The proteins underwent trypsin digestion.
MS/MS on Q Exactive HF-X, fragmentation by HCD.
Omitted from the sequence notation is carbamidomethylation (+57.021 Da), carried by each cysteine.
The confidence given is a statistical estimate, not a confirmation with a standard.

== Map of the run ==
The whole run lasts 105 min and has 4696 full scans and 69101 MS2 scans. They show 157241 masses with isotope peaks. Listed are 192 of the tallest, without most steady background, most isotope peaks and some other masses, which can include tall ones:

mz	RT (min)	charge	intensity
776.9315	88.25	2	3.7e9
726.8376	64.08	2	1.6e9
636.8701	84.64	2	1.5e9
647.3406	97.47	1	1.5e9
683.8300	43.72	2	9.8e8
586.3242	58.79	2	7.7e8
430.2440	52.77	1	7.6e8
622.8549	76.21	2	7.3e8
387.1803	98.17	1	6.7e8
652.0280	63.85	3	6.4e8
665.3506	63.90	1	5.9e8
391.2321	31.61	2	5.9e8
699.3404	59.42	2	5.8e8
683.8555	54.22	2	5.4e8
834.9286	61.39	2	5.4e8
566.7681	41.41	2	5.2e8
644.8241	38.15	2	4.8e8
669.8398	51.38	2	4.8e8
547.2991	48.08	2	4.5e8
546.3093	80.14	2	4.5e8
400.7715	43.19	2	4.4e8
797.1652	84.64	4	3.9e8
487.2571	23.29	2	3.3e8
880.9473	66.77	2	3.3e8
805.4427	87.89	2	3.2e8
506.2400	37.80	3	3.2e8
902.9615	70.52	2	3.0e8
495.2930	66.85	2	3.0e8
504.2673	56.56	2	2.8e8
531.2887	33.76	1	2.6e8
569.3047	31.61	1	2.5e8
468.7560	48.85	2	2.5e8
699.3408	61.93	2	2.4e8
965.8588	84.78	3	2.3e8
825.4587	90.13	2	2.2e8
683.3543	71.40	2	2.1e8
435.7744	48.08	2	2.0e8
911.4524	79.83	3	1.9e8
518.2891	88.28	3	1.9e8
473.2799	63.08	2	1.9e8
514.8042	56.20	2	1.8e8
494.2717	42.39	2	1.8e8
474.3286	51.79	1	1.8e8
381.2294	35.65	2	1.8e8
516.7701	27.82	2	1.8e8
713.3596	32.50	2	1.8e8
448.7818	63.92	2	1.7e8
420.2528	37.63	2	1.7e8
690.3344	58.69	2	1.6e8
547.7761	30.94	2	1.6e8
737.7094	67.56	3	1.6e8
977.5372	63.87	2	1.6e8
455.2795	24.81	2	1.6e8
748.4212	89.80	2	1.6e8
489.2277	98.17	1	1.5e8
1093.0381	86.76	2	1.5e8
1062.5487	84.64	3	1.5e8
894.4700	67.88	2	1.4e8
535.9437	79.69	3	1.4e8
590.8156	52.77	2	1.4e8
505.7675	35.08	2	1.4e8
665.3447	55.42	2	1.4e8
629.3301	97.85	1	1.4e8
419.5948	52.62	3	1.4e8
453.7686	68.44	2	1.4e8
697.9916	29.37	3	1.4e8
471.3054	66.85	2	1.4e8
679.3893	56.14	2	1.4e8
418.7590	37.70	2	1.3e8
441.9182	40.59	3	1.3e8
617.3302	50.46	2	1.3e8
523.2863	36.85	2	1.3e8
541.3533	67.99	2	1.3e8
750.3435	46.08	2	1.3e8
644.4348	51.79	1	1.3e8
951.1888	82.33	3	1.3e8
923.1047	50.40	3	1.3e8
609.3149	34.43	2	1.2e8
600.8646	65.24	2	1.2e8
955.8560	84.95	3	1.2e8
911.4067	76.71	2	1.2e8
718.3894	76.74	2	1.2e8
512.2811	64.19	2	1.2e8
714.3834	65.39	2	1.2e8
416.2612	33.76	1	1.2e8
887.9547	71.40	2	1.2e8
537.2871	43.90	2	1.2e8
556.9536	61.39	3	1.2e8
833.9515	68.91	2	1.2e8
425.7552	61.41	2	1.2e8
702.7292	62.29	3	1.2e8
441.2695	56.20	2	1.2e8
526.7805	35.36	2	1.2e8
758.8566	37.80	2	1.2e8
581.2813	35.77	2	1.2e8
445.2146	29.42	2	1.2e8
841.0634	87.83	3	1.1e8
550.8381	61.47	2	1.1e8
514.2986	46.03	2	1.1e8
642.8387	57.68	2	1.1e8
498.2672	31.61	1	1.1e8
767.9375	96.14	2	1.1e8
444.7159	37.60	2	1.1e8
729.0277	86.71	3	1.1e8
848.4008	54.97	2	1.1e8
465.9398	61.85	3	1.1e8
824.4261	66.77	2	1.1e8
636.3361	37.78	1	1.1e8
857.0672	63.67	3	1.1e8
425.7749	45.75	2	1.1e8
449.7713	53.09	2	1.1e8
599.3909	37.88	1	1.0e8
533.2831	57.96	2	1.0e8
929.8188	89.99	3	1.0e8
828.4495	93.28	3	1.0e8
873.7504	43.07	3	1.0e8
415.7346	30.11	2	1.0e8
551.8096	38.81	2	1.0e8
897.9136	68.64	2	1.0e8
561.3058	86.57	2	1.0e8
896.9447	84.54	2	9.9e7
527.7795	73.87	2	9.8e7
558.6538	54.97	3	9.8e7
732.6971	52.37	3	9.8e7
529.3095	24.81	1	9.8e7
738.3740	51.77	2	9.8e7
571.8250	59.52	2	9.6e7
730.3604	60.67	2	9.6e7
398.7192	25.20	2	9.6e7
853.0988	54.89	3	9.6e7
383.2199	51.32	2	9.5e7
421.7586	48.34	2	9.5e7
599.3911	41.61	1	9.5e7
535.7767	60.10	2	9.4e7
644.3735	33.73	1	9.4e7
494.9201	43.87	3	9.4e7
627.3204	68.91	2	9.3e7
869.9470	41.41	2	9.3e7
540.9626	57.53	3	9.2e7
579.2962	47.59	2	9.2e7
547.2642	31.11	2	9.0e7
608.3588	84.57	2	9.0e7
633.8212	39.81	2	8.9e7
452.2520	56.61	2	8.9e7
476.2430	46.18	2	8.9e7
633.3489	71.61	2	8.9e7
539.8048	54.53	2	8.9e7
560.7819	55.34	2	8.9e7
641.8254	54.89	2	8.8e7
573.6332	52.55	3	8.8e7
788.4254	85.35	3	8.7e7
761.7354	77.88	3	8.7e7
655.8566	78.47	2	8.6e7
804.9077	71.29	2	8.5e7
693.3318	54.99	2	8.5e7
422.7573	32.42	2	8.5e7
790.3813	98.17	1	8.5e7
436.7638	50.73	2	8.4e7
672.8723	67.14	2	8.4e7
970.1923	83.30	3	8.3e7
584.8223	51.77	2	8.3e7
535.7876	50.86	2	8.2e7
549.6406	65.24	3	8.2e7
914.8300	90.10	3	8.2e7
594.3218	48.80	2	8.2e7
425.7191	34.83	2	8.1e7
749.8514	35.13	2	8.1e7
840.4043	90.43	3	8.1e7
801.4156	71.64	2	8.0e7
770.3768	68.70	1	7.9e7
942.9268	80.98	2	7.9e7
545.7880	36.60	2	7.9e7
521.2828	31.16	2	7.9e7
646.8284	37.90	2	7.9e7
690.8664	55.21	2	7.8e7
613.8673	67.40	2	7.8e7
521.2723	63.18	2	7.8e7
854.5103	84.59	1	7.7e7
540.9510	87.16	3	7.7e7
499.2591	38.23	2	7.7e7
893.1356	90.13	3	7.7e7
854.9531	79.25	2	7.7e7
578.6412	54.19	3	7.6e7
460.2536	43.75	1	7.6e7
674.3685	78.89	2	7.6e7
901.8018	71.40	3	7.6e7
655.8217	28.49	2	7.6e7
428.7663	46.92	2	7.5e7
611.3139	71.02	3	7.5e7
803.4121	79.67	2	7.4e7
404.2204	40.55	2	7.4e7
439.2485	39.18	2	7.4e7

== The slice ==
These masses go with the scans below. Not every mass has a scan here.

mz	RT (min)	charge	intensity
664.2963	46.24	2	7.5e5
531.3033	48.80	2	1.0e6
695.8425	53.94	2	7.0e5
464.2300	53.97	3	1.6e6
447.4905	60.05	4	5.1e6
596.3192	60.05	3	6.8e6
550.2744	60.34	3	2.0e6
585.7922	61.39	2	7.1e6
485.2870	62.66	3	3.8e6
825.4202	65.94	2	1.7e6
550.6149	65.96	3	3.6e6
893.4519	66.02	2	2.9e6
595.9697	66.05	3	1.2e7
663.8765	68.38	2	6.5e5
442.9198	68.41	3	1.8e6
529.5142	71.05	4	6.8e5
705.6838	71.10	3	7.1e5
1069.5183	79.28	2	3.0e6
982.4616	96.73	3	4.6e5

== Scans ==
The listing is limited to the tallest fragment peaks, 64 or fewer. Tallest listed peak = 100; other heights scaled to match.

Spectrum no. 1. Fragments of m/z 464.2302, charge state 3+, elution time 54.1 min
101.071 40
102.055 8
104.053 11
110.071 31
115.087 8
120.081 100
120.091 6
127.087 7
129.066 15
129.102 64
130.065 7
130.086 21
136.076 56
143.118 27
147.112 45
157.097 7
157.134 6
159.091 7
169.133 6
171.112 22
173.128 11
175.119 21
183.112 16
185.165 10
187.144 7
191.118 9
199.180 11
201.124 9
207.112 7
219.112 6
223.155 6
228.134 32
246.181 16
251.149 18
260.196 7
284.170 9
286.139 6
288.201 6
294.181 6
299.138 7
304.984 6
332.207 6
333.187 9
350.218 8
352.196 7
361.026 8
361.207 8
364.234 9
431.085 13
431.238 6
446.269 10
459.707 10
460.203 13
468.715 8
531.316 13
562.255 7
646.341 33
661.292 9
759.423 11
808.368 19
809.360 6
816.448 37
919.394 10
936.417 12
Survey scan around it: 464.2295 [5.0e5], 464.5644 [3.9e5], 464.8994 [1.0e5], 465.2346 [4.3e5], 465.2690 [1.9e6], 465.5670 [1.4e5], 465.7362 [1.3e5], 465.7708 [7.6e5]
Best hit: GAVAGVQFDDFHK (confident)
Peak assignments: 147.11 y1 +K | 284.17 y2 +H | 431.24 y3 +F | 661.29 y5 +DD | 808.37 y6 +F | 936.42 y7 +Q | 468.72 y7++ | 129.07 b2 +GA | 228.13 b3 +V | 129.10 y1-H2O | 130.09 y1-NH3 | 919.39 y7-NH3 | 459.71 y7-H2O++ | 460.20 y7-NH3++ | 101.07 a2 | 110.07 Imm-H | 120.08 Imm-F

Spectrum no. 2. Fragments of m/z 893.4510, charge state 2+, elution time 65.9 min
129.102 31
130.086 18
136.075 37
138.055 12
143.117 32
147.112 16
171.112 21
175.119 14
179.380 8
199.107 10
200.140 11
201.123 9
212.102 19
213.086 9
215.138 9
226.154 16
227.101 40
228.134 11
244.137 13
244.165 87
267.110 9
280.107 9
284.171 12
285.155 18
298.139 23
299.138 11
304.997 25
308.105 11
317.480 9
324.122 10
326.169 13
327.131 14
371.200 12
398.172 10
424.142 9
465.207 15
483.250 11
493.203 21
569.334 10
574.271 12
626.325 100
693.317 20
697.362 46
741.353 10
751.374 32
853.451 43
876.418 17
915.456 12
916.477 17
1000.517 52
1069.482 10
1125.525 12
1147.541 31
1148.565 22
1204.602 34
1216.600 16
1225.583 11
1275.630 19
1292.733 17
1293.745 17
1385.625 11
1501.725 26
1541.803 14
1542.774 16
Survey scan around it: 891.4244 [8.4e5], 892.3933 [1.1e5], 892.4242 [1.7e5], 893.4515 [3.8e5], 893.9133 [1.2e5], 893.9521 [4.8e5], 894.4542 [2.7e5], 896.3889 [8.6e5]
Best hit: GINPEAGFFGVAPGTSHK (confident)
Peak assignments: 147.11 y1 +K | 284.17 y2 +H | 371.20 y3 +S | 626.33 y6 +PGT | 697.36 y7 +A | 853.45 y9 +GV | 1000.52 y10 +F | 1204.60 y12 +GF | 1275.63 y13 +A | 1501.73 y15 +PE | 751.37 y15++ | 171.11 b2 +GI | 285.16 b3 +N | 129.10 y1-H2O | 130.09 y1-NH3 | 143.12 a2 | 228.13 internal GVA | 298.14 internal PEA

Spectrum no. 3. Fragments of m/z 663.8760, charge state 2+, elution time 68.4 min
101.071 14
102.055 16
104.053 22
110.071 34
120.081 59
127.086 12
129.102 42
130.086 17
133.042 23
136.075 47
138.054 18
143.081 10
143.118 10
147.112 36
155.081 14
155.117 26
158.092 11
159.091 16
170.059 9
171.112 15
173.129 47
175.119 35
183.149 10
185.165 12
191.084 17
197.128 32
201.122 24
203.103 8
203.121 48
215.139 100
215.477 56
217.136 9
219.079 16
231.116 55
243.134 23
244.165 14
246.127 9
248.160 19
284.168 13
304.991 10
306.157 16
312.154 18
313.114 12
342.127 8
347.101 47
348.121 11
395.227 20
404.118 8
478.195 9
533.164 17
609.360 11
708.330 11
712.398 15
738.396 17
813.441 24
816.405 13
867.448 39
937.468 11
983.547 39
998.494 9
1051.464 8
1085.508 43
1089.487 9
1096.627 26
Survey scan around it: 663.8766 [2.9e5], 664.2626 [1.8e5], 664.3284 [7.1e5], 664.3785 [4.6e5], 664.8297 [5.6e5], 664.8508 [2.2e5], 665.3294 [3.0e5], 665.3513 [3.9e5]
Best hit: VMIGLTLVDTHK (confident)
Peak assignments: 147.11 y1 +K | 284.17 y2 +H | 712.40 y6 | 813.44 y7 +T | 983.55 y9 +GL | 1096.63 y10 +I | 231.12 b2 +VM | 129.10 y1-H2O | 130.09 y1-NH3 | 203.12 a2 | 104.05 Imm-M | 110.07 Imm-H

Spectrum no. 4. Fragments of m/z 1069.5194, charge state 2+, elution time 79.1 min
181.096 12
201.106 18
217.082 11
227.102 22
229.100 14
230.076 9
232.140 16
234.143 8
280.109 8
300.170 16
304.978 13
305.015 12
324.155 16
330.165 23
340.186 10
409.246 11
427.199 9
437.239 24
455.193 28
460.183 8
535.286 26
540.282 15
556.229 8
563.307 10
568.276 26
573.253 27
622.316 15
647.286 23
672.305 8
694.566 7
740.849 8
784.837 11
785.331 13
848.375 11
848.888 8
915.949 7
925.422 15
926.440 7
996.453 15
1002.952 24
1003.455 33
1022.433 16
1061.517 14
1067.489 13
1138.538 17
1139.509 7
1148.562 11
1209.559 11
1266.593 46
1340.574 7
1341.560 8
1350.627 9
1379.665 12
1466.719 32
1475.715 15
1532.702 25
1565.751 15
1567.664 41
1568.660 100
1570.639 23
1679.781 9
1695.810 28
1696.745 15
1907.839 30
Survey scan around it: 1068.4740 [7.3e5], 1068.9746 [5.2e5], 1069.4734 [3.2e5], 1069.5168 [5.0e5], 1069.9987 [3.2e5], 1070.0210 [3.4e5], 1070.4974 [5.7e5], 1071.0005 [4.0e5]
Best hit: TDLIPTFTNLSSDEQDSVR (leaning)
Peak assignments: 848.38 y7 | 1022.43 y9 +SS | 568.28 y10++ +L | 1350.63 y12 +TN | 1695.81 y15 +PTF | 217.08 b2 +TD | 330.17 b3 +L

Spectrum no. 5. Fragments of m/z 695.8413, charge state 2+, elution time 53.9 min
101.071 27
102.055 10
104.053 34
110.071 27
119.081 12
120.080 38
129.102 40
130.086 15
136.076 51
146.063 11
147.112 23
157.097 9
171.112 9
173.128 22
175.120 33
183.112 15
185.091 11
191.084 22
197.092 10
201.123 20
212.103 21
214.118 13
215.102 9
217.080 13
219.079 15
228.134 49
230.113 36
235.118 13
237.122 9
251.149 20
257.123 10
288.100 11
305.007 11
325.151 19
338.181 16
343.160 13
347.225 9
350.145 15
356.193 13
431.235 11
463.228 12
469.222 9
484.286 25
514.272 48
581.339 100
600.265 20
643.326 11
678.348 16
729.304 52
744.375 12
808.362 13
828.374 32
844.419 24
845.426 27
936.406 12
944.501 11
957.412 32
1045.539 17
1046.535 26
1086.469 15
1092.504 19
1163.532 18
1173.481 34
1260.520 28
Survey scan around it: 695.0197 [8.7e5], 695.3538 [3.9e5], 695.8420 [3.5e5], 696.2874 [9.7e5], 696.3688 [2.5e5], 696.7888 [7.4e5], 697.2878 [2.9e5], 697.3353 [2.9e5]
Same neutral mass as scan 1, at another charge and at about the same time. Shared peaks include that scan's b3, y1, y3, y6 and y7.
Best hit: GAVAGVQFDDFHK (confident)
Peak assignments: 147.11 y1 +K | 431.24 y3 +FH | 808.36 y6 +FDD | 936.41 y7 +Q | 1092.50 y9 +GV | 1163.53 y10 +A | 228.13 b3 +GAV | 356.19 b5 +AG | 845.43 b9 | 129.10 y1-H2O | 130.09 y1-NH3 | 338.18 b5-H2O | 828.37 b9-NH3 | 101.07 a2 | 110.07 Imm-H | 120.08 Imm-F
Likely also present: MSSEEVEMMYR, charge 2, m/z 696.29; its peaks: 175.12 y1 | 219.08 b2 | 469.22 y3 | 600.27 y4 | 729.30 y5 | 957.41 y7 | 1173.48 y9 | 1260.52 y10

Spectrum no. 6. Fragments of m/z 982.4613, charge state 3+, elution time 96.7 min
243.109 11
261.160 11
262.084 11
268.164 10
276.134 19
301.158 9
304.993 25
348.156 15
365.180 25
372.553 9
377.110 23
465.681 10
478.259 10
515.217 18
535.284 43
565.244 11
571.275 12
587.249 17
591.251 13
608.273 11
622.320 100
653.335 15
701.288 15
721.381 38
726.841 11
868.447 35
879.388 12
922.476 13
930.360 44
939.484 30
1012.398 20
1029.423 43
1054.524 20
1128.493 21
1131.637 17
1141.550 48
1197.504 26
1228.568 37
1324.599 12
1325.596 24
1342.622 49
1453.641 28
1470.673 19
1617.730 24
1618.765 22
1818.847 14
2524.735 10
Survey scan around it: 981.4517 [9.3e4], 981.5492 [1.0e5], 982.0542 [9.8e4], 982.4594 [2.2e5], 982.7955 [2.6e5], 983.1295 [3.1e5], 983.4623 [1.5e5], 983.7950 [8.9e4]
Best hit: NM(+15.99)DPLNDNVVSLFQN(+0.98)SSDTFVSGLWK selected as M+1 (leaning); or NM(+15.99)DPLNDNVVSLFQ(+0.98)NSSDTFVSGLWK selected as M+1 (doubtful)
Peak assignments (first sequence): 262.08 b2 +NM(+15.99) | 377.11 b3 +D | 587.25 b5 +PL | 701.29 b6 +N | 930.36 b8 +DN | 1029.42 b9 +V | 1128.49 b10 +V | 1324.60 y12-NH3 | 1012.40 b9-NH3 | 1197.50 b11-H2O | 1325.60 y12-NH3 isotope

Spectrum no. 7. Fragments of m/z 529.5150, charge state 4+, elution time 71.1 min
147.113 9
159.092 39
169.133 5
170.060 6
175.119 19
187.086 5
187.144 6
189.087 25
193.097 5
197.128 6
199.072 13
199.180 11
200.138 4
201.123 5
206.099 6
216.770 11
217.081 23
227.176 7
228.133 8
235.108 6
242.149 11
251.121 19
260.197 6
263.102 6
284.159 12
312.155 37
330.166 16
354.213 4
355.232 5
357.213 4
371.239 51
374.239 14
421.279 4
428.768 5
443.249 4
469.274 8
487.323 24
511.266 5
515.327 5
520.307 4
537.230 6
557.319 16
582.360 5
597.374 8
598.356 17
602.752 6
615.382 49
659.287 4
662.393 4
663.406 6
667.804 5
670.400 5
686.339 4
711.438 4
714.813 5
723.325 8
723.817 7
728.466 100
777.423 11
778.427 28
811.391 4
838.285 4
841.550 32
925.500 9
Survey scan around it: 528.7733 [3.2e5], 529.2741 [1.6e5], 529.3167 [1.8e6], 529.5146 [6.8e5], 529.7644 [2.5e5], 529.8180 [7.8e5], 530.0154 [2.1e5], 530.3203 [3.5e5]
Best hit: FDGEEKEHTMLQIWPVR (confident)
Peak assignments: 175.12 y1 +R | 371.24 y3 +PV | 557.32 y4 +W | 670.40 y5 +I | 263.10 b2 +FD | 537.23 b9++ | 602.75 b10++ +M | 659.29 b11++ +L | 723.33 b12++ +Q | 354.21 y3-NH3 | 714.81 b12-NH3++ | 235.11 a2 | 355.23 internal LQI | 159.09 Imm-W

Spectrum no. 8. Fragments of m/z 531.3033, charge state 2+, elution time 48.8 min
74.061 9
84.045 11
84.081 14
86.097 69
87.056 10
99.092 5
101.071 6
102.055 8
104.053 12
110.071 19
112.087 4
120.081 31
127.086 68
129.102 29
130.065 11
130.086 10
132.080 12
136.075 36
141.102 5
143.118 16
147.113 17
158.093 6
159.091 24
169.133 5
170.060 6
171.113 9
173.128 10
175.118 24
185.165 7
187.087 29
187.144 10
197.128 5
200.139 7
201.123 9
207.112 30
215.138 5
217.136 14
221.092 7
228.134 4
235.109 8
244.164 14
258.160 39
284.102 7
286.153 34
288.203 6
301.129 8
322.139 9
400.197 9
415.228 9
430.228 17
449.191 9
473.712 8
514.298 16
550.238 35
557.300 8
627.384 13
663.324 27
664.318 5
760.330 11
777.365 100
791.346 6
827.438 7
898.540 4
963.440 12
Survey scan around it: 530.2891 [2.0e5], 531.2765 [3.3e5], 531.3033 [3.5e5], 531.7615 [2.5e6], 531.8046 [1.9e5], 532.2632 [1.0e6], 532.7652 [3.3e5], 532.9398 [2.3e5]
Best hit: YGTLIVGNPK (confident)
Peak assignments: 147.11 y1 +K | 244.16 y2 +P | 415.23 y4 +GN | 514.30 y5 +V | 627.38 y6 +I | 898.54 y9 +GTL | 221.09 b2 +YG | 322.14 b3 +T | 129.10 y1-H2O | 130.09 y1-NH3 | 74.06 Imm-T | 84.08 Imm-K-NH3 | 86.10 Imm-L/I | 87.06 Imm-N | 136.08 Imm-Y
Likely also present: VWNLTNCR, charge 2, m/z 531.76; its peaks: 175.12 y1 | 286.15 b2 | 400.20 b3 | 449.19 y3 | 550.24 y4 | 663.32 y5 | 777.37 y6 | 963.44 y7

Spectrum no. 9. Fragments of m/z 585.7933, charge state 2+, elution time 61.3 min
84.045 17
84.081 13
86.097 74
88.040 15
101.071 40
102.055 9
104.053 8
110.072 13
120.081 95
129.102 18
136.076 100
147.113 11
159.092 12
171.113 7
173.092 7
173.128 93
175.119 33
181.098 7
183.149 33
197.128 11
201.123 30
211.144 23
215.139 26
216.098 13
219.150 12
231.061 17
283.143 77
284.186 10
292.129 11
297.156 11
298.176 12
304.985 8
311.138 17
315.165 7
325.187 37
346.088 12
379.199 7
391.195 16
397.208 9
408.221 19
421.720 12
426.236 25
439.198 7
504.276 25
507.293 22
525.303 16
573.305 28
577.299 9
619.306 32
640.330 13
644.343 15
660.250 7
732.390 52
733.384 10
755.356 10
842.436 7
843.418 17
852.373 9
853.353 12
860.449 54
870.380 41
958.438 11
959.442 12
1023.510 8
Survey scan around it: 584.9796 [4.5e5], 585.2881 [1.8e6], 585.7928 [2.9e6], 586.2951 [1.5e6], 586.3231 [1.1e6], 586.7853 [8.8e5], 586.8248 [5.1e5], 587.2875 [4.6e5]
Best hit: FYQLDITN(+0.98)R (confident)
Peak assignments: 175.12 y1 +R | 391.20 y3 +TN(+0.98) | 504.28 y4 +I | 619.31 y5 +D | 732.39 y6 +L | 860.45 y7 +Q | 1023.51 y8 +Y | 311.14 b2 +FY | 439.20 b3 +Q | 842.44 y7-H2O | 843.42 y7-NH3 | 421.72 y7-H2O++ | 283.14 a2 | 197.13 internal IT-H2O | 215.14 internal IT | 292.13 internal YQ | 84.05 Imm-Q-NH3 | 86.10 Imm-L/I | 88.04 Imm-D | 101.07 Imm-Q | 120.08 Imm-F | 136.08 Imm-Y

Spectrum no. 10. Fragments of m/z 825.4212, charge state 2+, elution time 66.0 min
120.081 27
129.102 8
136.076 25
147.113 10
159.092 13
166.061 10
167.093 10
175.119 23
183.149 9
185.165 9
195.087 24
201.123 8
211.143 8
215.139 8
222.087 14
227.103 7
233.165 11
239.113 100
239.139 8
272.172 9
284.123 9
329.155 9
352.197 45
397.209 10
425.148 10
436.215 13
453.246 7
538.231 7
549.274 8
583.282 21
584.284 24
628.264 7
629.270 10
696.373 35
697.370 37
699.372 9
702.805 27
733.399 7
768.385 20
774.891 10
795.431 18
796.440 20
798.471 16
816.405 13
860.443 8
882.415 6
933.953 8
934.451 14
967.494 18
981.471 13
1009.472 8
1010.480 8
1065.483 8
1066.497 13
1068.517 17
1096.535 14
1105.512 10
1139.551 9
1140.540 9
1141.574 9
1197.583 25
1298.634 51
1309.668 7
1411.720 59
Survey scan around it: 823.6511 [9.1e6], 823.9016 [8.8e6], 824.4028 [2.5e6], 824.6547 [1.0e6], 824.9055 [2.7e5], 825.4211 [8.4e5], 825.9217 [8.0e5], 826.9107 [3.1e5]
Best hit: THLTTESFALSTWR (confident)
Peak assignments: 175.12 y1 +R | 549.27 y4 +STW | 733.40 y6 +AL | 967.49 y8 +SF | 1096.54 y9 +E | 1197.58 y10 +T | 1298.63 y11 +T | 1411.72 y12 +L | 774.89 y13++ +H | 239.11 b2 +TH | 352.20 b3 +L | 453.25 b4 +T | 816.41 precursor-H2O++ | 201.12 internal LS | 215.14 internal LT | 120.08 Imm-F | 159.09 Imm-W

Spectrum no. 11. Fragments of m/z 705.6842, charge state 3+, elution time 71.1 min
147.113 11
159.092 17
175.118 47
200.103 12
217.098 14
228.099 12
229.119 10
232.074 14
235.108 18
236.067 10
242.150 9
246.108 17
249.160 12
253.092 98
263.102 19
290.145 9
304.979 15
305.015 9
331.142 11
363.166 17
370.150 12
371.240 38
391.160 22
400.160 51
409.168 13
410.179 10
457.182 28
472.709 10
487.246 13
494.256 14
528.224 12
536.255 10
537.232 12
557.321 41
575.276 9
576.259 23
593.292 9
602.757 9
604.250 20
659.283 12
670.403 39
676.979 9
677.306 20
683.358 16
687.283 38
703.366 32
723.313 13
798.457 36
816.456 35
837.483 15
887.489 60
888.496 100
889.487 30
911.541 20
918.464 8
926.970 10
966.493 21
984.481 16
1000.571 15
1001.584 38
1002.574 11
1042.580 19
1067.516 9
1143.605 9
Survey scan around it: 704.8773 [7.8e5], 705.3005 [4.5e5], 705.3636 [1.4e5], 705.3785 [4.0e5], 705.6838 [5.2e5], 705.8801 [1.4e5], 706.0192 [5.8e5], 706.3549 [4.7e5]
Same neutral mass as scan 7, in a different charge state and at about the same time. Recurring here: that scan's b9++, b10++, b11++, b12++, y1, y3, y4 and y5.
Best hit: FDGEEKEHTMLQIWPVR (confident)
Peak assignments: 175.12 y1 +R | 371.24 y3 +PV | 557.32 y4 +W | 670.40 y5 +I | 798.46 y6 +Q | 911.54 y7 +L | 1042.58 y8 +M | 926.97 y15++ | 984.48 y16++ +D | 263.10 b2 +FD | 537.23 b9++ | 602.76 b10++ +M | 659.28 b11++ +L | 723.31 b12++ +Q | 918.46 y15-NH3++ | 409.17 b7-H2O++ | 528.22 b9-H2O++ | 235.11 a2 | 159.09 Imm-W

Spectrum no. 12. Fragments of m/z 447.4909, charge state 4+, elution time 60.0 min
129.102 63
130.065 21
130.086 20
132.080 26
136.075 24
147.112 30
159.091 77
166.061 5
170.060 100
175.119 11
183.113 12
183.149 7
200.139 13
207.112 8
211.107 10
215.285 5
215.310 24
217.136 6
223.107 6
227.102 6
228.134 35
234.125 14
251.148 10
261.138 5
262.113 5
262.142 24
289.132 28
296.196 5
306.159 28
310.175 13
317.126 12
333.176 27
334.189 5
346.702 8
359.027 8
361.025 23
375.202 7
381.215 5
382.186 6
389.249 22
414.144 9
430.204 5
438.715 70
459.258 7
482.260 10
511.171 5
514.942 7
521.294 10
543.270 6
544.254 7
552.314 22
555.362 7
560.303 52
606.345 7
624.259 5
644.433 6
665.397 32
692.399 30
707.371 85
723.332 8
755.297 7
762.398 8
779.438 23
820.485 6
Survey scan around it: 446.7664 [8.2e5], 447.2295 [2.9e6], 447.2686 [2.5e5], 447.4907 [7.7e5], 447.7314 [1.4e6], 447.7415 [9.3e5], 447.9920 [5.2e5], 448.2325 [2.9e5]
Best hit: MLHED(+14.02)DVIKPLTAYK (doubtful); or MLHEDD(+14.02)VIKPLTAYK (doubtful); or MLHE(+14.02)DDVIKPLTAYK (doubtful)
Peak assignments (first sequence): 147.11 y1 +K | 310.18 y2 +Y | 381.22 y3 +A | 482.26 y4 +T | 692.40 y6 +PL | 346.70 y6++ | 820.49 y7 +K | 514.94 y13+++ | 382.19 b3 +MLH | 755.30 b6 +ED(+14.02)D | 129.10 y1-H2O | 130.09 y1-NH3 | 217.14 a2 | 136.08 Imm-Y

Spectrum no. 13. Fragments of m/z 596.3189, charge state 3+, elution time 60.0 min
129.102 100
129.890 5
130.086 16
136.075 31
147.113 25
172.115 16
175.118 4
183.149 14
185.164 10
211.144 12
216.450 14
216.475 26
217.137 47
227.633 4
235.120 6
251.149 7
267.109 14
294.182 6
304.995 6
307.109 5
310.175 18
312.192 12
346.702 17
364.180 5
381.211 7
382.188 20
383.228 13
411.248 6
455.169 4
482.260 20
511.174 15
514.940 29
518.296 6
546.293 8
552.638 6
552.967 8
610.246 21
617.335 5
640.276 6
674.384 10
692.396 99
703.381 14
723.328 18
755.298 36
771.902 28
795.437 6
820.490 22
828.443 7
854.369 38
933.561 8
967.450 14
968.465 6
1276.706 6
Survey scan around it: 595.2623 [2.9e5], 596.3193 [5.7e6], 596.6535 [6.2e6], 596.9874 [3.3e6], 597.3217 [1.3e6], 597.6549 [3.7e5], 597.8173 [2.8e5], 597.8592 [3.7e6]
Best hit: no peptide assigned

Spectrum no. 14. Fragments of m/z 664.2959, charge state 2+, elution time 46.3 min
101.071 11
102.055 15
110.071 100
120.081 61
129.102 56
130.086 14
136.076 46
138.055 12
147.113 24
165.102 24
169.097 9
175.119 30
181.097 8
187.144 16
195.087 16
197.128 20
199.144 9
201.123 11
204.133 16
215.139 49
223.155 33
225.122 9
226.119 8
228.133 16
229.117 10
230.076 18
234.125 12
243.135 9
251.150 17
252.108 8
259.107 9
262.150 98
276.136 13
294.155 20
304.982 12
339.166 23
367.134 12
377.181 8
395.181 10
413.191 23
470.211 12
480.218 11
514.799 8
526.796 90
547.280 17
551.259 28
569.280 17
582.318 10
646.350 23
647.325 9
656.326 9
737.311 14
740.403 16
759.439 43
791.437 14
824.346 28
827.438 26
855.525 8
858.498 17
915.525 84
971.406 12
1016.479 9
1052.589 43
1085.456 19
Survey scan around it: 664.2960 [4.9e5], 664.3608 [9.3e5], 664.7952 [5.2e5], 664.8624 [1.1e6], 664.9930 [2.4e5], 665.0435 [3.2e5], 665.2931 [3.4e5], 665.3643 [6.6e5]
Best hit: EINFSSNEEMK (fairly confident)
Peak assignments: 147.11 y1 +K | 737.31 y6 | 824.35 y7 +S | 971.41 y8 +F | 1085.46 y9 +N | 243.14 b2 +EI | 129.10 y1-H2O | 130.09 y1-NH3 | 225.12 b2-H2O | 339.17 b3-H2O | 102.06 a1 | 215.14 a2 | 120.08 Imm-F
Likely also present: FQHGVIVAVDSR, charge 2, m/z 664.36; its peaks: 175.12 y1 | 262.15 y2 | 276.14 b2 | 377.18 y3 | 413.19 b3 | 470.21 b4 | 547.28 y5 | 569.28 b5 | 646.35 y6 | 759.44 y7 | 858.50 y8 | 915.53 y9 | 1052.59 y10

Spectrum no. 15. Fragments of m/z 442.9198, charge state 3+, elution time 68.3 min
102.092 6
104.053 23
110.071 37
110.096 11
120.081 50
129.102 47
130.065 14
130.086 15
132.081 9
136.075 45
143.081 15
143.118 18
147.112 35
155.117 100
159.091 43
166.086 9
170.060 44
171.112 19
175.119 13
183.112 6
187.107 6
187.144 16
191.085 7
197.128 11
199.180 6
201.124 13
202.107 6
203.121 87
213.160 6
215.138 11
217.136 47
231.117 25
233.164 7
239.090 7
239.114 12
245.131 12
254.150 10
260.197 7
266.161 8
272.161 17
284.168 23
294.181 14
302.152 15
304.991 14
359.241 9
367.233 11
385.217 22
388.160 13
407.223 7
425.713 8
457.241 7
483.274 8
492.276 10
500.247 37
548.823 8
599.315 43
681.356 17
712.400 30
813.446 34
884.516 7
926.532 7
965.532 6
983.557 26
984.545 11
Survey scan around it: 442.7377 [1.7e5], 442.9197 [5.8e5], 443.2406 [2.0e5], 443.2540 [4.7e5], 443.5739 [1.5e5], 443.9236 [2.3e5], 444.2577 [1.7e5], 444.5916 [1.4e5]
The same neutral mass as scan 3, in a different charge state and at about the same time. The peaks in common include scan 3's b2, y1, y2, y6, y7 and y9.
Best hit: VMIGLTLVDTHK (confident)
Peak assignments: 147.11 y1 +K | 284.17 y2 +H | 385.22 y3 +T | 500.25 y4 +D | 599.32 y5 +V | 712.40 y6 +L | 813.45 y7 +T | 407.22 y7++ | 926.53 y8 +L | 983.56 y9 +G | 492.28 y9++ | 548.82 y10++ +I | 231.12 b2 +VM | 129.10 y1-H2O | 130.09 y1-NH3 | 266.16 y2-H2O | 965.53 y9-H2O | 483.27 y9-H2O++ | 203.12 a2 | 254.15 internal GLT-H2O | 272.16 internal GLT | 302.15 internal MIG | 104.05 Imm-M | 110.07 Imm-H

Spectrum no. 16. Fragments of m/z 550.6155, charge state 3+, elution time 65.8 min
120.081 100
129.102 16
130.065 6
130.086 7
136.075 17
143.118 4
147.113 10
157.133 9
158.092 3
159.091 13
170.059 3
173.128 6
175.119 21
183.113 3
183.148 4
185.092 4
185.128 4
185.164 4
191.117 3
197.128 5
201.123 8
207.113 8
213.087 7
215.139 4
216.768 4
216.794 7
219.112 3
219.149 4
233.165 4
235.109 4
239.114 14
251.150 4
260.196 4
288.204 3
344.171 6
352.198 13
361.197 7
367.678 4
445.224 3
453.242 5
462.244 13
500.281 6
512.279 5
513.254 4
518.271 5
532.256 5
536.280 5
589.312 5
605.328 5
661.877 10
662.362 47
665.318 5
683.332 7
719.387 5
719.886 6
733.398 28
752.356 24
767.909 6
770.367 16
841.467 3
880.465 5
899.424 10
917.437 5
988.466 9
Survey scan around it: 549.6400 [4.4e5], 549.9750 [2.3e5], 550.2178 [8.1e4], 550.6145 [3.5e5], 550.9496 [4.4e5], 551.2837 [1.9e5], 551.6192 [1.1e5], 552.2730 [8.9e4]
Same neutral mass as scan 10, in a different charge state and at about the same time. Shared peaks include scan 10's b2, b3, b4, y1 and y6.
Best hit: THLTTESFALSTWR (confident)
Peak assignments: 175.12 y1 +R | 361.20 y2 +W | 462.24 y3 +T | 662.36 y5 +LS | 733.40 y6 +A | 880.47 y7 +F | 239.11 b2 +TH | 352.20 b3 +L | 453.24 b4 +T | 683.33 b6 +TE | 770.37 b7 +S | 917.44 b8 +F | 988.47 b9 +A | 158.09 y1-NH3 | 344.17 y2-NH3 | 445.22 y3-NH3 | 532.26 y4-NH3 | 536.28 b5-H2O | 665.32 b6-H2O | 752.36 b7-H2O | 899.42 b8-H2O | 157.13 internal AL-CO | 173.13 internal LS-CO | 183.11 internal LS-H2O | 185.13 internal AL | 191.12 internal FA-CO | 197.13 internal LT-H2O | 201.12 internal LS | 207.11 internal SF-CO | 215.14 internal LT | 219.11 internal FA | 235.11 internal SF | 251.15 internal HL | 120.08 Imm-F | 159.09 Imm-W

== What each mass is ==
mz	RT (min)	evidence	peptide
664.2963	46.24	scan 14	EINFSSNEEMK
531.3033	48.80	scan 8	YGTLIVGNPK
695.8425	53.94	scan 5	GAVAGVQFDDFHK
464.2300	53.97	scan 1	GAVAGVQFDDFHK
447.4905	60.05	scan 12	MLHED(+14.02)DVIKPLTAYK (only a guess)
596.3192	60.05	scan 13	unknown
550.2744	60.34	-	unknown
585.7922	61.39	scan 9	FYQLDITN(+0.98)R
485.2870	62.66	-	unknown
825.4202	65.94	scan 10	THLTTESFALSTWR
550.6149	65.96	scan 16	THLTTESFALSTWR
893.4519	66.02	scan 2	GINPEAGFFGVAPGTSHK
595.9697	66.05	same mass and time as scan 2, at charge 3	GINPEAGFFGVAPGTSHK
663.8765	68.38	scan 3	VMIGLTLVDTHK
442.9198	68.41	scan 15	VMIGLTLVDTHK
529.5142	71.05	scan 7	FDGEEKEHTMLQIWPVR
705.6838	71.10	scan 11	FDGEEKEHTMLQIWPVR
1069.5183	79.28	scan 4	TDLIPTFTNLSSDEQDSVR (uncertain)
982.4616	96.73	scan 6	NM(+15.99)DPLNDNVVSLFQN(+0.98)SSDTFVSGLWK selected as M+1 (uncertain)